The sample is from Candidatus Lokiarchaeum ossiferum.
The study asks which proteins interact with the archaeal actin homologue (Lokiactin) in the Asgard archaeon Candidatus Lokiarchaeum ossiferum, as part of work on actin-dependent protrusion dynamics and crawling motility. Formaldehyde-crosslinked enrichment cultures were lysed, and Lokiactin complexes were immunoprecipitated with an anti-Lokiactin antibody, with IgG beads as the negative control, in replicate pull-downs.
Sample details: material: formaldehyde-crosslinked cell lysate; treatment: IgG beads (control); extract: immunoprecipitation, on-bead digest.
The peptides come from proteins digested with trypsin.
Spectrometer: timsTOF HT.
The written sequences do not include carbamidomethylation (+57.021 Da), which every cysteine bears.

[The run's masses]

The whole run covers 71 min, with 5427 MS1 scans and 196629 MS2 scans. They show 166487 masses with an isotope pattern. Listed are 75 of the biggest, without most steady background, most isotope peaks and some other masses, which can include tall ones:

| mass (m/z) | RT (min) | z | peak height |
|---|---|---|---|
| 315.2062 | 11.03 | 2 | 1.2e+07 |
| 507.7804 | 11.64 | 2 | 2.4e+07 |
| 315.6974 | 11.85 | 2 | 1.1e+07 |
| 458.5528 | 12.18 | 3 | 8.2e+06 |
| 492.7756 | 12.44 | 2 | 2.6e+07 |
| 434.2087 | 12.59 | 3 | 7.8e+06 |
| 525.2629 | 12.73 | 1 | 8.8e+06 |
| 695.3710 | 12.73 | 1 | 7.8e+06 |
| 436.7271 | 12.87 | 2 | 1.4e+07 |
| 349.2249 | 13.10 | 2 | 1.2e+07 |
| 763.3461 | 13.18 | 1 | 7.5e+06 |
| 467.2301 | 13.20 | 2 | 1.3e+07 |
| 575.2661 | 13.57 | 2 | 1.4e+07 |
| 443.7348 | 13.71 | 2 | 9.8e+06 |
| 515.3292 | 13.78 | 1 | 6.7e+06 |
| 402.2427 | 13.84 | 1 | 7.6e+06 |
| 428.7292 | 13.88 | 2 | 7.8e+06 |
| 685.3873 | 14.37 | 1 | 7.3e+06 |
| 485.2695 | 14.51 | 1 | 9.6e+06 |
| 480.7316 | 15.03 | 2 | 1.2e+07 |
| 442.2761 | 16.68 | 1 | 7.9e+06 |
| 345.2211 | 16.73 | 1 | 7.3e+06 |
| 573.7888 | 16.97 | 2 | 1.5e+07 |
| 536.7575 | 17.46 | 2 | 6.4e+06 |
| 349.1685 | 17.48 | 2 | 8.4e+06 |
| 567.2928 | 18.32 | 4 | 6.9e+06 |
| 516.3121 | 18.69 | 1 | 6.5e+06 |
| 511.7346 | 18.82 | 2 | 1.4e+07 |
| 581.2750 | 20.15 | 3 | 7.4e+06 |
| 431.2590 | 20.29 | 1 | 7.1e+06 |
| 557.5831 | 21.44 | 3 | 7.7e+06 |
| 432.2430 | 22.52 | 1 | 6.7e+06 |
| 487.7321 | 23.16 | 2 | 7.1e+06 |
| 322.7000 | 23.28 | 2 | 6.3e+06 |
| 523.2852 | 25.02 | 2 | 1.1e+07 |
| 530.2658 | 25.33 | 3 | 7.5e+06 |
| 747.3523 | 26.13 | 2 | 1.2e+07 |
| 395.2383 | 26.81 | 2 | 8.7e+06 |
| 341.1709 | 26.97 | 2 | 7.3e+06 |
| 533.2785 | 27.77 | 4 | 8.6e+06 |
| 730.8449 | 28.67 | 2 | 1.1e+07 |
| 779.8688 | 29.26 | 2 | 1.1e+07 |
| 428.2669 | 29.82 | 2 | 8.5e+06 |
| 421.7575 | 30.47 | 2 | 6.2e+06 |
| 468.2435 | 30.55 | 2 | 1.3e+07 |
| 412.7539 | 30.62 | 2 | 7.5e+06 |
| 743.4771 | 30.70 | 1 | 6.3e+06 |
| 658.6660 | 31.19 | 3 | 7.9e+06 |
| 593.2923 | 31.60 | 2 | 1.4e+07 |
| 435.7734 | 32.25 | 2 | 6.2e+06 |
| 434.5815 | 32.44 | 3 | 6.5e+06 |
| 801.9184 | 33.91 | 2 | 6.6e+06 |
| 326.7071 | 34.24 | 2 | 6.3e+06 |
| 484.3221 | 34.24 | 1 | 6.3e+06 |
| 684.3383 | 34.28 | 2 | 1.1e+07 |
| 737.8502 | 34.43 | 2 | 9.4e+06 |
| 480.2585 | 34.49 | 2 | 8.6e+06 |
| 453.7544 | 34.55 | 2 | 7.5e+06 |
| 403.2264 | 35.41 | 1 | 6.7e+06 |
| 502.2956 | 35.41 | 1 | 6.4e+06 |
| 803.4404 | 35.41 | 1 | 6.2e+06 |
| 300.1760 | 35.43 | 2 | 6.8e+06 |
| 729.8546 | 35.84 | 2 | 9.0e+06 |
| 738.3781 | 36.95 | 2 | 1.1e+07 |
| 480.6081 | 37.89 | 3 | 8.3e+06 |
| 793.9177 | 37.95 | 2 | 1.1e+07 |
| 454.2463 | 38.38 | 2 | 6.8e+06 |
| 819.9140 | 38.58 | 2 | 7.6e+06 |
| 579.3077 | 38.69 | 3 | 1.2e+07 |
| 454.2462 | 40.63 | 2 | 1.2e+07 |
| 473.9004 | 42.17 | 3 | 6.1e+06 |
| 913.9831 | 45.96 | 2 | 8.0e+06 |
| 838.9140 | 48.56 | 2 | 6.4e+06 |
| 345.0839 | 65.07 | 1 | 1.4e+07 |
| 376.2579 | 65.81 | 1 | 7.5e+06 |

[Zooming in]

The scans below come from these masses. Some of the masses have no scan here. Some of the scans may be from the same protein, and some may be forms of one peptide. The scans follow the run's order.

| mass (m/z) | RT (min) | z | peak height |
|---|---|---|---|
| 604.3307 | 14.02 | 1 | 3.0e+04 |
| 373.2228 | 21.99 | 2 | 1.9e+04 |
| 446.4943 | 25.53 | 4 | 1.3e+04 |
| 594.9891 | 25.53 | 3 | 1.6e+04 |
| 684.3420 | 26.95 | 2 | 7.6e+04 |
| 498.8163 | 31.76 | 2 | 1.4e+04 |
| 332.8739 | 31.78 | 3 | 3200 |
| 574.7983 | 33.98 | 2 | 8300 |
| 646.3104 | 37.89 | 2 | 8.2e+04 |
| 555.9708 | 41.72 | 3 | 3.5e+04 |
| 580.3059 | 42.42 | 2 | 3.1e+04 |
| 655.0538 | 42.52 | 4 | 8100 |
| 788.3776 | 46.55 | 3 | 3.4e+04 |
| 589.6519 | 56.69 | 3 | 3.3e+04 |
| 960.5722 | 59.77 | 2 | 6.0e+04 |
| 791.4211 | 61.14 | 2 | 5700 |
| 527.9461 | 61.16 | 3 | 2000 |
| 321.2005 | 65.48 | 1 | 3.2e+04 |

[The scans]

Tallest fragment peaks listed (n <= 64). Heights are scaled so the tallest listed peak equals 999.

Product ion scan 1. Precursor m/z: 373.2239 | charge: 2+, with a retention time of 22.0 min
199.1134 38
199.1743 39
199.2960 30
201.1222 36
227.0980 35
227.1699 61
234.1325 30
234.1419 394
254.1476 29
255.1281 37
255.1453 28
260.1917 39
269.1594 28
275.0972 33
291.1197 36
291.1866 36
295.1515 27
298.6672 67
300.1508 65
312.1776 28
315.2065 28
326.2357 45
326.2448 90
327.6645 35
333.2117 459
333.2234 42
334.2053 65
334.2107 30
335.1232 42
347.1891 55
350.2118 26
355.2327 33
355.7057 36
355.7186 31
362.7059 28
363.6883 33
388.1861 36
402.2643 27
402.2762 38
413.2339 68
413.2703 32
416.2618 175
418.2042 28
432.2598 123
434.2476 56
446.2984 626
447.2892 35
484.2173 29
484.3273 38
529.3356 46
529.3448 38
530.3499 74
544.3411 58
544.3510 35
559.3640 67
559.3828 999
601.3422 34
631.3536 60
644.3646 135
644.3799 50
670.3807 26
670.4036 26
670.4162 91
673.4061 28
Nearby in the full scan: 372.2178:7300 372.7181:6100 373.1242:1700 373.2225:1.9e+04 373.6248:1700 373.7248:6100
Annotated peaks:
* 559.3828 = y_5
* 446.2984 = y_4
* 333.2117 = y_3
* 234.1419 = y_2
* 670.4162 = y_6-H2O
* 413.2339 = b_4
* 300.1508 = b_3
* 413.2703 = internal-IIVS
* 315.2065 = y_3-H2O
ID: GEIIVSK, probability 0.85; alternatively another sequence or form, probability 0.15
From: 3-ketoacyl-CoA thiolase (NEF87_001581, A0ABY6HP46)

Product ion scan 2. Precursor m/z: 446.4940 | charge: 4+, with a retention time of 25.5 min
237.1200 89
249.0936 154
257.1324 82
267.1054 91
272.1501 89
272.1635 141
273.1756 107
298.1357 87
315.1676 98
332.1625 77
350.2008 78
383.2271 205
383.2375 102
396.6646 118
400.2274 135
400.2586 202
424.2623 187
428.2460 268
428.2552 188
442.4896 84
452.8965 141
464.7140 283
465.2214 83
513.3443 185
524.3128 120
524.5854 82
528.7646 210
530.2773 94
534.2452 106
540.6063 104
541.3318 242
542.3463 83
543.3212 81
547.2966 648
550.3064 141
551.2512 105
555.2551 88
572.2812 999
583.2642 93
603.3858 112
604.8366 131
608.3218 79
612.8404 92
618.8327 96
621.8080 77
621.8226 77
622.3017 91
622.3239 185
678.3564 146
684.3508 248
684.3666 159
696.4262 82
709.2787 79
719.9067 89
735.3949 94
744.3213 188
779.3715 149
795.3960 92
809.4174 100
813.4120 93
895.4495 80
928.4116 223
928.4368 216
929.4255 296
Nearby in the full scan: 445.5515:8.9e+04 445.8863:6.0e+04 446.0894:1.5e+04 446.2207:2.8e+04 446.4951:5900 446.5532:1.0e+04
Annotated peaks:
* 572.2812 = y_9++
* 547.2966 = y_4
* 464.7140 = y_7++
* 428.2460 = b_4
* 684.3508 = y_5
* 541.3318 = b_5
* 928.4368 = y_7
* 528.7646 = y_8++
* 678.3564 = y_11++
* 550.3064 = b_10++
* 400.2274 = y_3
* 524.3128 = b_5-NH3
* 315.1676 = b_3
* 618.8327 = b_11++
* 530.2773 = y_4-NH3
* 813.4120 = y_6
* 795.3960 = y_6-H2O
* 298.1357 = b_3-NH3
* 621.8080 = y_10++
ID: KGEIIVSKDEHFQPR, probability 0.99
From: 3-ketoacyl-CoA thiolase (NEF87_001581, A0ABY6HP46)

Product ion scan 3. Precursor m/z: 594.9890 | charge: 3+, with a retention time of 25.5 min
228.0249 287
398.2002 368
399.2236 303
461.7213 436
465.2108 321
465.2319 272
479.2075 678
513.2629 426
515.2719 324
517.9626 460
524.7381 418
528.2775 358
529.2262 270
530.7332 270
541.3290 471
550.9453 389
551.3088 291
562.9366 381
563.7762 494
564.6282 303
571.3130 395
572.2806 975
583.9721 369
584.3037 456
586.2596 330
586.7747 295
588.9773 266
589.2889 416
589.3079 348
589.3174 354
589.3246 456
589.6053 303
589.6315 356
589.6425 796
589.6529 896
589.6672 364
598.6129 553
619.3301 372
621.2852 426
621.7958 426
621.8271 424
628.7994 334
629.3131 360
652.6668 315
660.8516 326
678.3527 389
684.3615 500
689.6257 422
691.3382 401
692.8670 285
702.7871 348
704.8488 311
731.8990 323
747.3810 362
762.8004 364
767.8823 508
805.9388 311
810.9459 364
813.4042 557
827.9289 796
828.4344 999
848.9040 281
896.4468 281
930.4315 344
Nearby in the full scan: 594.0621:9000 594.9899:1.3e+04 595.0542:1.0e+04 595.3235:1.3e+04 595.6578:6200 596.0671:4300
The same neutral mass as scan 2, at another charge and at about the same time. The peaks in common include scan 2's b_5, y_5, y_6, y_9++ and y_11++.
Annotated peaks:
* 828.4344 = y_14++ isotope
* 572.2806 = y_9++
* 827.9289 = y_14++
* 813.4042 = y_6
* 684.3615 = y_5
* 563.7762 = y_9-NH3++
* 541.3290 = b_5
* 621.8271 = y_10++
* 678.3527 = y_11++
* 398.2002 = y_6-H2O++
* 747.3810 = b_13-H2O++
* 589.3174 = prec-H2O+++ isotope
* 589.3079 = prec-NH3+++
* 588.9773 = prec-H2O+++
ID: KGEIIVSKDEHFQPR, probability 0.90
From: 3-ketoacyl-CoA thiolase (NEF87_001581, A0ABY6HP46)

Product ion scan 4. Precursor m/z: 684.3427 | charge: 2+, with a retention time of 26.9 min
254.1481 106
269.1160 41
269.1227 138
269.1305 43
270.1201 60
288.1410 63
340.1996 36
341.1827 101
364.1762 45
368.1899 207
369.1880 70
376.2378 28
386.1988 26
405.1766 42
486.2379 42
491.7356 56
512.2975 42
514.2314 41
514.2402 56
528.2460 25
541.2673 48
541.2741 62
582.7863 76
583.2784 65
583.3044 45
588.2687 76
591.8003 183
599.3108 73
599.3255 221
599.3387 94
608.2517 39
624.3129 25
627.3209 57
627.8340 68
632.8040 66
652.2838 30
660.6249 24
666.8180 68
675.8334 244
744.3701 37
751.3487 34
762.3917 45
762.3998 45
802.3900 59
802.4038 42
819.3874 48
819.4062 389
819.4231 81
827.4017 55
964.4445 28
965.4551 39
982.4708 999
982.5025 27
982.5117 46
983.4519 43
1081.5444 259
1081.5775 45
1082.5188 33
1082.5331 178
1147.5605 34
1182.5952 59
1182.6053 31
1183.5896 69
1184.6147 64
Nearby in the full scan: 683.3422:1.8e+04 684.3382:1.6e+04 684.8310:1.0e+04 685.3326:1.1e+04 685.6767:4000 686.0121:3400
Annotated peaks:
* 982.4708 = y_8
* 819.4062 = y_7
* 1081.5444 = y_9
* 675.8334 = prec-NH3++
* 599.3255 = y_5
* 368.1899 = b_4-H2O
* 591.8003 = y_10++
* 269.1227 = b_3-H2O
* 588.2687 = b_6-H2O
* 582.7863 = y_10-H2O++
* 1183.5896 = y_10 isotope
* 583.2784 = y_10-NH3++
* 541.2741 = y_9++
* 802.3900 = y_7-NH3
* 1182.5952 = y_10
* 627.3209 = y_11++
* 491.7356 = y_8++
* 762.3917 = y_6
* 512.2975 = y_4
* 965.4551 = y_8-NH3
* 744.3701 = y_6-H2O
* 751.3487 = b_7-H2O
* 964.4445 = y_8-H2O
* 386.1988 = b_4
ID: NATVYGYSHSLR, probability 0.99
From: ADP-L-glycero-D-manno-heptose-6-epimerase (NEF87_004327, A0ABY6HYU7)

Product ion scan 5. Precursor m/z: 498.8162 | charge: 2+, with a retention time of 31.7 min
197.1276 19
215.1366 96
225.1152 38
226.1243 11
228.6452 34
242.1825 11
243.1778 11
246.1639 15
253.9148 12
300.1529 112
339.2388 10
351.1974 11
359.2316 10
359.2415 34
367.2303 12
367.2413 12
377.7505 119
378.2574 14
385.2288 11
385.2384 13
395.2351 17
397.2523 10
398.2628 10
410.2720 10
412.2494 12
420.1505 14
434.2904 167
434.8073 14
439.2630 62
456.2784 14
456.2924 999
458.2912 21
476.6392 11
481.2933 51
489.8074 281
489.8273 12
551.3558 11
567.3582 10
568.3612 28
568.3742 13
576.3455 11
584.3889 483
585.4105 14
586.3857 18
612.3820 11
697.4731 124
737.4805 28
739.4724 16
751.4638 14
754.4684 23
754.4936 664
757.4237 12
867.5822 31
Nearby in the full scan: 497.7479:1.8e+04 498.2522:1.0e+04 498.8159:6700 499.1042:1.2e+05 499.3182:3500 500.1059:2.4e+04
Annotated peaks:
* 456.2924 = y_4
* 754.4936 = y_7
* 584.3889 = y_5
* 489.8074 = prec-H2O++
* 434.2904 = y_8++
* 697.4731 = y_6
* 377.7505 = y_7++
* 300.1529 = b_3
* 215.1366 = a_2
* 439.2630 = y_4-NH3
* 359.2415 = y_3
* 867.5822 = y_8
* 395.2351 = b_4-H2O
* 751.4638 = b_7
* 367.2303 = b_7-H2O++
* 567.3582 = y_5-NH3
* 339.2388 = internal-LKP
ID: ELGLKPLAR, probability 0.99
From: 3-ketoacyl-CoA thiolase (NEF87_001581, A0ABY6HP46)

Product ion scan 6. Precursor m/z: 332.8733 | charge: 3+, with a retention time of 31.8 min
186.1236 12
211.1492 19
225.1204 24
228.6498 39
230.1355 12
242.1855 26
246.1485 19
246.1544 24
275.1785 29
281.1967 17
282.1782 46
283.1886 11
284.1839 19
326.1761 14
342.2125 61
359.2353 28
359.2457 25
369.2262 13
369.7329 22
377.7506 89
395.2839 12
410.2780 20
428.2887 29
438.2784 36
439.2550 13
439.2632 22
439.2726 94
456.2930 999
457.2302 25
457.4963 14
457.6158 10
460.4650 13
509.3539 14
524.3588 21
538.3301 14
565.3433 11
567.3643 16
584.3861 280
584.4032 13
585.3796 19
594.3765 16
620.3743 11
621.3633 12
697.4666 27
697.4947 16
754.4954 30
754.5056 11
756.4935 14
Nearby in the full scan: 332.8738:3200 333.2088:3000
The same neutral mass as scan 5, at another charge and at about the same time. Recurring here: scan 5's y_3, y_4, y_5, y_6, y_7 and y_7++.
Annotated peaks:
* 456.2930 = y_4
* 584.3861 = y_5
* 377.7506 = y_7++
* 342.2125 = y_3-NH3
* 282.1782 = internal-PLA
* 228.6498 = y_4++
* 438.2784 = y_4-H2O
* 754.4954 = y_7
* 359.2353 = y_3
* 697.4666 = y_6
* 242.1855 = internal-LK
* 246.1544 = y_2
* 225.1204 = b_2-H2O
* 439.2632 = y_4-NH3
* 410.2780 = internal-KPLA
* 284.1839 = y_5-NH3++
* 567.3643 = y_5-NH3
* 621.3633 = b_6-NH3
* 620.3743 = b_6-H2O
ID: ELGLKPLAR, probability 0.90
From: 3-ketoacyl-CoA thiolase (NEF87_001581, A0ABY6HP46)

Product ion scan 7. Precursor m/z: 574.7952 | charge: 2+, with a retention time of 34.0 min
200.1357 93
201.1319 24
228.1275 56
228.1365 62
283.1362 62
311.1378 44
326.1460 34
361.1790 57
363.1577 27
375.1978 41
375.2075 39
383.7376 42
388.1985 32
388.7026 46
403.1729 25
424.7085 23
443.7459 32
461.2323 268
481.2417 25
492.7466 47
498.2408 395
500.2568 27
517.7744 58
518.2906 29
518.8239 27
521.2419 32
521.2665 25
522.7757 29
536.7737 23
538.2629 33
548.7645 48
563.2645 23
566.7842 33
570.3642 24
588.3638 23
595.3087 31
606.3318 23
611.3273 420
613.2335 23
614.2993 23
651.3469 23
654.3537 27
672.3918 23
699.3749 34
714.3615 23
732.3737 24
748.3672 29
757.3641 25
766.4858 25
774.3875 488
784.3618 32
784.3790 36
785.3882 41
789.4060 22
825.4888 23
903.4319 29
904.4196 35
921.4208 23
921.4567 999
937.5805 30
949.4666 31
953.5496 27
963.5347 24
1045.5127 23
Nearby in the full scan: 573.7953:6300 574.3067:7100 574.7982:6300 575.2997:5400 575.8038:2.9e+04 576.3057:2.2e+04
Annotated peaks:
* 921.4567 = y_7
* 774.3875 = y_6
* 611.3273 = y_5
* 498.2408 = y_4
* 461.2323 = y_7++
* 200.1357 = a_2
* 228.1365 = b_2
* 517.7744 = y_8++
* 361.1790 = y_3
* 311.1378 = internal-FY
* 375.2075 = b_3
* 904.4196 = y_7-NH3
* 538.2629 = b_4
* 521.2419 = b_4-NH3
* 903.4319 = y_7-H2O
* 757.3641 = y_6-NH3
* 651.3469 = b_5
ID: NIFYIHEGR, probability 0.99
From: Serine/threonine-protein kinase PknD (NEF87_002802, A0ABY6HSM2)

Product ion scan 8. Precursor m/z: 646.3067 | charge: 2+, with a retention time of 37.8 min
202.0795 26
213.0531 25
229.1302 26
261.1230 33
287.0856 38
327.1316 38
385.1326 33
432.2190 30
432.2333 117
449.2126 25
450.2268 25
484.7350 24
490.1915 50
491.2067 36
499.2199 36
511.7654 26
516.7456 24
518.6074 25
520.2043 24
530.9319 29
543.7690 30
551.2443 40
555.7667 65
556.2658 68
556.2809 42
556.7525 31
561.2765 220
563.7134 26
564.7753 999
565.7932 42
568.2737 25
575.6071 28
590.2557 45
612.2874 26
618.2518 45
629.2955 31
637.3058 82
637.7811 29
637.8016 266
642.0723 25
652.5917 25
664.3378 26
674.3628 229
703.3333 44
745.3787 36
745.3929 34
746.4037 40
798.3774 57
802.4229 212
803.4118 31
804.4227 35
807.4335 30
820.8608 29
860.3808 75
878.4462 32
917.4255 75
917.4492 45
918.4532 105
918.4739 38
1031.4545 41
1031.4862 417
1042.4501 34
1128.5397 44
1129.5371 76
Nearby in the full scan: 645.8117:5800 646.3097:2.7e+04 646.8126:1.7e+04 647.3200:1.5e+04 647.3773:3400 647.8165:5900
Annotated peaks:
* 564.7753 = y_10++
* 1031.4862 = y_9
* 637.8016 = prec-NH3++
* 674.3628 = y_5
* 561.2765 = y_4
* 802.4229 = y_7
* 432.2333 = y_3
* 637.3058 = prec-H2O++
* 860.3808 = b_8
* 556.2658 = y_10-NH3++
* 555.7667 = y_10-H2O++
* 490.1915 = b_4
* 917.4492 = y_8
* 590.2557 = a_6
* 618.2518 = b_6
* 1128.5397 = y_10
* 327.1316 = internal-PND
* 745.3929 = y_6
* 261.1230 = b_2
* 229.1302 = y_2-NH3
* 450.2268 = y_8-H2O++
* 568.2737 = internal-PNDGAI
ID: YPNDGAIEWAR, probability 0.99
From: 3-ketoacyl-CoA thiolase (NEF87_001581, A0ABY6HP46)

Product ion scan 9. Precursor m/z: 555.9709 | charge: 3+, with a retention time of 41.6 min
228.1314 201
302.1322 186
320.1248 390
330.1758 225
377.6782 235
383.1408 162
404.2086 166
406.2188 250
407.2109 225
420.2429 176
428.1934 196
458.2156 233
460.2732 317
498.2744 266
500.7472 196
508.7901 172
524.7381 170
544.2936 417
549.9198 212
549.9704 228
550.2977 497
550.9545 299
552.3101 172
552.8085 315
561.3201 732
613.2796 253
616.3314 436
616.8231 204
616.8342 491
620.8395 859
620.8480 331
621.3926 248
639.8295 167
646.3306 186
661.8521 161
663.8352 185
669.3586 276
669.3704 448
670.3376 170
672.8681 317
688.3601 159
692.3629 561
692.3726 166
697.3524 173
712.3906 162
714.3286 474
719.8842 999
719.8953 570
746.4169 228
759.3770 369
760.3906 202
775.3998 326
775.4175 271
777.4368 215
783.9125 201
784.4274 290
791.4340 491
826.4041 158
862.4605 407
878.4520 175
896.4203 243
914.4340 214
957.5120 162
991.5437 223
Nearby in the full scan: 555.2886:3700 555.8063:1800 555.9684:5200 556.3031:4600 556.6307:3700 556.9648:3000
Annotated peaks:
* 620.8395 = y_12++
* 561.3201 = y_5
* 719.8953 = y_14++
* 692.3629 = y_6
* 550.2977 = prec-NH3+++
* 791.4340 = y_7
* 669.3704 = y_13++
* 544.2936 = y_5-NH3
* 862.4605 = y_8
* 775.3998 = y_15-NH3++
* 460.2732 = y_4
* 549.9704 = prec-H2O+++
* 330.1758 = b_6-NH3++
* 760.3906 = b_15++
* 228.1314 = b_2
* 783.9125 = y_15++
* 302.1322 = internal-TEA
* 552.3101 = y_11++
* 957.5120 = b_10-NH3
ID: VQTPHLGAAVMTEAIK, probability 0.99
From: 3-ketoacyl-CoA thiolase (NEF87_001581, A0ABY6HP46)

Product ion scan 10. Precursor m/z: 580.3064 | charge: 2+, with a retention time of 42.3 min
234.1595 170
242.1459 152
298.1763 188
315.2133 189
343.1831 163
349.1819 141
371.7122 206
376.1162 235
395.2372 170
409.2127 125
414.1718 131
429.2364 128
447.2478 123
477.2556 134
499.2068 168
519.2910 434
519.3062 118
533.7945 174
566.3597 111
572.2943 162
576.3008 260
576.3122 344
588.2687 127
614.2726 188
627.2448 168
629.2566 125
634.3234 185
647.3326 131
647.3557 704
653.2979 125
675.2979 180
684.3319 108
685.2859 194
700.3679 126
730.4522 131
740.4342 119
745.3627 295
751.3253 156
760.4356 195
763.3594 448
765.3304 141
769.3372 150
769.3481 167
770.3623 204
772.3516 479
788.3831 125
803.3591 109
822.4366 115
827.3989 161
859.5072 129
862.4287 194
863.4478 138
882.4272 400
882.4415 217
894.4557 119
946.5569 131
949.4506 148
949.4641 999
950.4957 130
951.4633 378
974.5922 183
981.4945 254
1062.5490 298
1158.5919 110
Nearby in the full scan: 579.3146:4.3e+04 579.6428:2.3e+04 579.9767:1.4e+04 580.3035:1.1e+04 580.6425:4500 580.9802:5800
Annotated peaks:
* 949.4641 = y_8
* 772.3516 = b_7
* 763.3594 = y_6
* 519.2910 = y_4
* 1062.5490 = y_9
* 745.3627 = y_6-H2O
* 376.1162 = internal-EDM
* 862.4287 = y_7
* 298.1763 = b_3
* 634.3234 = y_5
* 429.2364 = internal-LSVE
ID: PLSVEDMIQK, probability 0.99
From: Serine/threonine-protein kinase PknD (NEF87_002802, A0ABY6HSM2)

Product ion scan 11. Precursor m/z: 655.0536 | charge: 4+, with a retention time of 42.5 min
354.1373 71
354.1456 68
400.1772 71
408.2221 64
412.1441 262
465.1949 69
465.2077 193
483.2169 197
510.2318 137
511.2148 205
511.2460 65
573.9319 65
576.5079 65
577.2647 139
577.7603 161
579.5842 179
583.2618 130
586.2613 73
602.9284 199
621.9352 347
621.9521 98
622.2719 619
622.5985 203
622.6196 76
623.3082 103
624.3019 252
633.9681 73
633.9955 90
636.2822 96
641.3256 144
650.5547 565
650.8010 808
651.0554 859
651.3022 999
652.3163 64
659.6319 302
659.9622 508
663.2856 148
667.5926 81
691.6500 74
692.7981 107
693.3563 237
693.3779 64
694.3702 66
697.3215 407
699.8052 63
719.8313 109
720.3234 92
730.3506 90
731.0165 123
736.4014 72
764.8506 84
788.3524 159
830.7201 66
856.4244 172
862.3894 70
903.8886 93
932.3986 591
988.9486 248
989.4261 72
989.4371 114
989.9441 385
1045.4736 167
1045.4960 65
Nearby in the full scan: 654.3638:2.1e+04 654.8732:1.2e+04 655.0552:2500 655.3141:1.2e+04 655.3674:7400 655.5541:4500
Annotated peaks:
* 651.3022 = prec-NH3++++ 2nd isotope
* 651.0554 = prec-NH3++++ isotope
* 650.8010 = prec-NH3++++
* 622.2719 = y_16+++ isotope
* 932.3986 = y_16++
* 650.5547 = prec-H2O++++
* 659.9622 = y_17+++ isotope
* 697.3215 = y_18+++
* 621.9352 = y_16+++
* 659.6319 = y_17+++
* 412.1441 = b_5-NH3
* 624.3019 = b_7-NH3
* 988.9486 = y_17++
* 693.3563 = y_6
* 511.2148 = b_6-NH3
* 602.9284 = y_15+++
* 856.4244 = y_7
* 1045.4736 = y_18++
* 788.3524 = y_13++
* 663.2856 = y_11++
* 641.3256 = b_7
* 577.2647 = y_9++
* 510.2318 = b_6-H2O
* 719.8313 = y_12++
* 623.3082 = b_7-H2O
* 903.8886 = y_15++
* 730.3506 = y_19+++
* 736.4014 = b_8-H2O
* 354.1373 = b_4-H2O
* 408.2221 = y_3
ID: QGADGVIIGACHLGDCHYVEGNFK, probability 0.99
From: F420-non-reducing hydrogenase vhc iron-sulfur subunit D (NEF87_002029, A0ABY6HQH3)

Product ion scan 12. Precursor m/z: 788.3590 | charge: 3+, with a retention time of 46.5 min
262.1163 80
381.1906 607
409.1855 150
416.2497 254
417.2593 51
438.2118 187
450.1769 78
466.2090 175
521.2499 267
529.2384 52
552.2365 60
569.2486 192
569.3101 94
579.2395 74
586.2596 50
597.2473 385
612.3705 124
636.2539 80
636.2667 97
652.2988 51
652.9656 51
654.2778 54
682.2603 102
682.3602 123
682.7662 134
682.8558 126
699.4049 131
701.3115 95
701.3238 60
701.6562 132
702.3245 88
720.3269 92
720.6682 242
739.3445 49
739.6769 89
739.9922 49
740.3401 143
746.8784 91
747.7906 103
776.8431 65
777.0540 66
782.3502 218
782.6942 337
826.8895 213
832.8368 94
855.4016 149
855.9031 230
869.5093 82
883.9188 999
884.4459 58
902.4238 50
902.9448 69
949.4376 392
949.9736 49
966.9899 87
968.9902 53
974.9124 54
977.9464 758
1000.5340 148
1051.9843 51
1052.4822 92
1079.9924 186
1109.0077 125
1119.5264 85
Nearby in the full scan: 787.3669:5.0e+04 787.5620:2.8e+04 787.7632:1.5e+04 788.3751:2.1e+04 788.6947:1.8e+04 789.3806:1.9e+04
Annotated peaks:
* 883.9188 = y_17++
* 977.9464 = y_19++
* 381.1906 = a_4
* 949.4376 = y_18++
* 597.2473 = b_6
* 782.6942 = prec-NH3+++
* 416.2497 = y_4
* 855.9031 = y_16++ isotope
* 782.3502 = prec-H2O+++
* 826.8895 = y_15++
* 438.2118 = a_5
* 1079.9924 = y_21++
* 466.2090 = b_5
* 409.1855 = b_4
* 855.4016 = y_16++
* 1000.5340 = y_10
* 682.7662 = b_13++ isotope
* 701.6562 = y_20+++ isotope
* 699.4049 = y_7
* 682.8558 = y_13++ isotope
* 612.3705 = y_6
* 682.3602 = y_13++
* 747.7906 = b_14++
* 682.2603 = b_13++
* 569.3101 = y_11++
* 832.8368 = b_16++
* 720.3269 = y_21+++
* 746.8784 = y_14++
* 869.5093 = y_9
* 262.1163 = b_3
* 636.2539 = b_7-H2O
* 579.2395 = b_6-H2O
* 701.3238 = y_20+++
* 654.2778 = b_7
ID: FGGFGMGGCEPEHMGLSPVPATK, probability 0.99
From: 3-ketoacyl-CoA thiolase (NEF87_001581, A0ABY6HP46)

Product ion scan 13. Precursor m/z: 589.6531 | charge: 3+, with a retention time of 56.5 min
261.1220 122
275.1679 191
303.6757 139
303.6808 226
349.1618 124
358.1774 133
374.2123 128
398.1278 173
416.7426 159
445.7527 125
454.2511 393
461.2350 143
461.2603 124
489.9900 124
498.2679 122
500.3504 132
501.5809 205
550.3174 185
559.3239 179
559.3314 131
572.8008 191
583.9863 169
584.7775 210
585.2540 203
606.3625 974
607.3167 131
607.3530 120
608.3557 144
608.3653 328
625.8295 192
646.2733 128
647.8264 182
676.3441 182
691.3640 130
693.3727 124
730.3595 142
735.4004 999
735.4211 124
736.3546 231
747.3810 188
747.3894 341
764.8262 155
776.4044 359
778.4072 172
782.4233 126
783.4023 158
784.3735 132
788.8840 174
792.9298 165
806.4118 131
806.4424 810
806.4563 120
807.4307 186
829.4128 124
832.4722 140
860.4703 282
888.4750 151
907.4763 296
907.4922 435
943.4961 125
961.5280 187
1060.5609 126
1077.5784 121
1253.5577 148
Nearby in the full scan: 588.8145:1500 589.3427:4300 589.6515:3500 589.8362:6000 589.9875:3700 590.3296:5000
Annotated peaks:
* 735.4004 = y_6
* 606.3625 = y_5
* 806.4424 = y_7
* 907.4922 = y_8
* 454.2511 = y_8++
* 747.3894 = b_7
* 860.4703 = b_8
* 303.6808 = y_5++
* 275.1679 = y_2
* 961.5280 = b_9
* 559.3239 = b_5
* 583.9863 = prec-NH3+++
* 730.3595 = b_7-NH3
* 832.4722 = a_8
* 782.4233 = y_14-H2O++
* 1060.5609 = y_10-NH3
* 943.4961 = b_9-H2O
* 261.1220 = internal-PY
* 1077.5784 = y_10
ID: GKPYIMGLTAEFLAQK, probability 0.99
From: 3-ketoacyl-CoA thiolase (NEF87_001581, A0ABY6HP46)

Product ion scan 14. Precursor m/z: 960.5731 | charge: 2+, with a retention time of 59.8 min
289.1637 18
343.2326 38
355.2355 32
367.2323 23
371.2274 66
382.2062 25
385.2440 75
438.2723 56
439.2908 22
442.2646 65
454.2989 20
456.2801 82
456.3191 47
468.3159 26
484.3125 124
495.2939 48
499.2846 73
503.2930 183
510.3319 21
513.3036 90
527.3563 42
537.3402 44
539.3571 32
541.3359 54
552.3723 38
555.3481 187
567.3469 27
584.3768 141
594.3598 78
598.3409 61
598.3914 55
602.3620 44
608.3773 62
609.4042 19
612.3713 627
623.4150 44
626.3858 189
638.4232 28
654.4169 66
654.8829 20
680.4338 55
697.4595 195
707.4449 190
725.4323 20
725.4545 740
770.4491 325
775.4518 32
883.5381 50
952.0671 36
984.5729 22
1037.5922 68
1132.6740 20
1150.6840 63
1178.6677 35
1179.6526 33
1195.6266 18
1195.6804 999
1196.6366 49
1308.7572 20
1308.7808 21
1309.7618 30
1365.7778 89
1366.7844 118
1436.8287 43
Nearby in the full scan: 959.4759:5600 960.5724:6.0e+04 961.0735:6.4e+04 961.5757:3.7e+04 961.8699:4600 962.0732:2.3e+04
Annotated peaks:
* 1195.6804 = y_11
* 725.4545 = b_8
* 612.3713 = b_7
* 770.4491 = y_7
* 697.4595 = a_8
* 707.4449 = b_8-H2O
* 555.3481 = b_6
* 503.2930 = y_4
* 584.3768 = a_7
* 484.3125 = b_5
* 1366.7844 = y_13 isotope
* 1365.7778 = y_13
* 594.3598 = b_7-H2O
* 385.2440 = internal-SALL
* 1037.5922 = b_11
* 371.2274 = b_4
* 1150.6840 = b_12
* 598.3409 = y_11++
* 883.5381 = y_8
* 456.3191 = a_5
* 602.3620 = y_5
* 537.3402 = b_6-H2O
* 1436.8287 = y_14
* 527.3563 = a_6
* 343.2326 = a_4
* 1178.6677 = y_11-NH3
* 775.4518 = y_15++
* 355.2355 = internal-LLAG
* 1309.7618 = y_12 isotope
* 382.2062 = internal-GIPN
* 984.5729 = y_9
* 1132.6740 = b_12-H2O
* 1308.7572 = y_12
* 654.8829 = y_12++
* 289.1637 = y_2
ID: VSALLAGIPNTIPAVTINR, probability 0.99
From: 3-ketoacyl-CoA thiolase (NEF87_001581, A0ABY6HP46)

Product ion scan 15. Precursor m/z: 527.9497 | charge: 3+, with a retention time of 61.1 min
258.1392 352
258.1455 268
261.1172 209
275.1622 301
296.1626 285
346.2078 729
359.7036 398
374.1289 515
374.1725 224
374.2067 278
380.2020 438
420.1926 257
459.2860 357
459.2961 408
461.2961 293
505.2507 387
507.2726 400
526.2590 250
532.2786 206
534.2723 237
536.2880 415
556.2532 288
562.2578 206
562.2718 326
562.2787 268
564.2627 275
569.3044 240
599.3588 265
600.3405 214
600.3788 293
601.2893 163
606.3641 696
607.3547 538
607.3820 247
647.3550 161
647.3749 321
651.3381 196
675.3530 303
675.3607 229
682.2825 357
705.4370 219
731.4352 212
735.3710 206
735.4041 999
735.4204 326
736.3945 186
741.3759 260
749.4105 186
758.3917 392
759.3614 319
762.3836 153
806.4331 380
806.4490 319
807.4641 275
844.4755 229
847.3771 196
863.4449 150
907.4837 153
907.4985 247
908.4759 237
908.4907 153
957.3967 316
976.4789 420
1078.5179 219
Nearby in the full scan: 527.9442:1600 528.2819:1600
Compared with scan 13, this peptide measures about 185.11 Da lighter. The peaks in common include that scan's y_5, y_6, y_7 and y_8. Moved by the same mass: scan 13's b_5 to 374.2067 (b_3 here), b_7 to 562.2718 (b_5 here), b_8 to 675.3530 (b_6 here).
Annotated peaks:
* 735.4041 = y_6
* 346.2078 = y_3
* 606.3641 = y_5
* 976.4789 = b_9
* 459.2961 = y_4
* 758.3917 = b_7-H2O
* 505.2507 = b_4
* 806.4331 = y_7
* 562.2718 = b_5
* 675.3530 = b_6
* 374.2067 = b_3
* 258.1455 = y_2-NH3
* 534.2723 = a_5
* 647.3550 = a_6
* 907.4837 = y_8
* 908.4907 = y_8 isotope
ID: PYIMGLTAEFLAQK, probability 0.99
From: 3-ketoacyl-CoA thiolase (NEF87_001581, A0ABY6HP46)

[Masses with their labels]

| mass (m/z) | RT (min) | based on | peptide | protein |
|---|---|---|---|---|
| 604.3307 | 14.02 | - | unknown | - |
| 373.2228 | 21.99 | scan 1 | GEIIVSK | 3-ketoacyl-CoA thiolase (A0ABY6HP46) |
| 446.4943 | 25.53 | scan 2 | KGEIIVSKDEHFQPR | 3-ketoacyl-CoA thiolase (A0ABY6HP46) |
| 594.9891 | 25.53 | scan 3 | KGEIIVSKDEHFQPR | 3-ketoacyl-CoA thiolase (A0ABY6HP46) |
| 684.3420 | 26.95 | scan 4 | NATVYGYSHSLR | ADP-L-glycero-D-manno-heptose-6-epimerase (A0ABY6HYU7) |
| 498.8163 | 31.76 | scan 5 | ELGLKPLAR | 3-ketoacyl-CoA thiolase (A0ABY6HP46) |
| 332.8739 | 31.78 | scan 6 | ELGLKPLAR | 3-ketoacyl-CoA thiolase (A0ABY6HP46) |
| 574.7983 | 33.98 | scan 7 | NIFYIHEGR | Serine/threonine-protein kinase PknD (A0ABY6HSM2) |
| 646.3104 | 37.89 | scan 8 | YPNDGAIEWAR | 3-ketoacyl-CoA thiolase (A0ABY6HP46) |
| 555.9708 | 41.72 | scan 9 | VQTPHLGAAVMTEAIK | 3-ketoacyl-CoA thiolase (A0ABY6HP46) |
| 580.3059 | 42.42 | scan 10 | PLSVEDMIQK | Serine/threonine-protein kinase PknD (A0ABY6HSM2) |
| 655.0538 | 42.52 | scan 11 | QGADGVIIGACHLGDCHYVEGNFK | F420-non-reducing hydrogenase vhc iron-sulfur subunit D (A0ABY6HQH3) |
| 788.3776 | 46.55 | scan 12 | FGGFGMGGCEPEHMGLSPVPATK | 3-ketoacyl-CoA thiolase (A0ABY6HP46) |
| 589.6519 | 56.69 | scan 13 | GKPYIMGLTAEFLAQK | 3-ketoacyl-CoA thiolase (A0ABY6HP46) |
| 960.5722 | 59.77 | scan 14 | VSALLAGIPNTIPAVTINR | 3-ketoacyl-CoA thiolase (A0ABY6HP46) |
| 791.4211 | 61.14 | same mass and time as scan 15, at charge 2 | PYIMGLTAEFLAQK | 3-ketoacyl-CoA thiolase (A0ABY6HP46) |
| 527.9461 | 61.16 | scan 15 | PYIMGLTAEFLAQK | 3-ketoacyl-CoA thiolase (A0ABY6HP46) |
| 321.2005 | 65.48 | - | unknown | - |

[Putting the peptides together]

- Scans 1, 2, 3, 5, 6, 8, 9, 12, 13, 14 and 15: 9 peptides of 3-ketoacyl-CoA thiolase (NEF87_001581, A0ABY6HP46). These scans cover residues 93-108, 137-155, 225-251, 293-307 and 352-383 of its 478 residues.
- Scans 7 and 10: 2 peptides of Serine/threonine-protein kinase PknD (NEF87_002802, A0ABY6HSM2). These scans cover residues 127-136 and 393-401 of its 447 residues.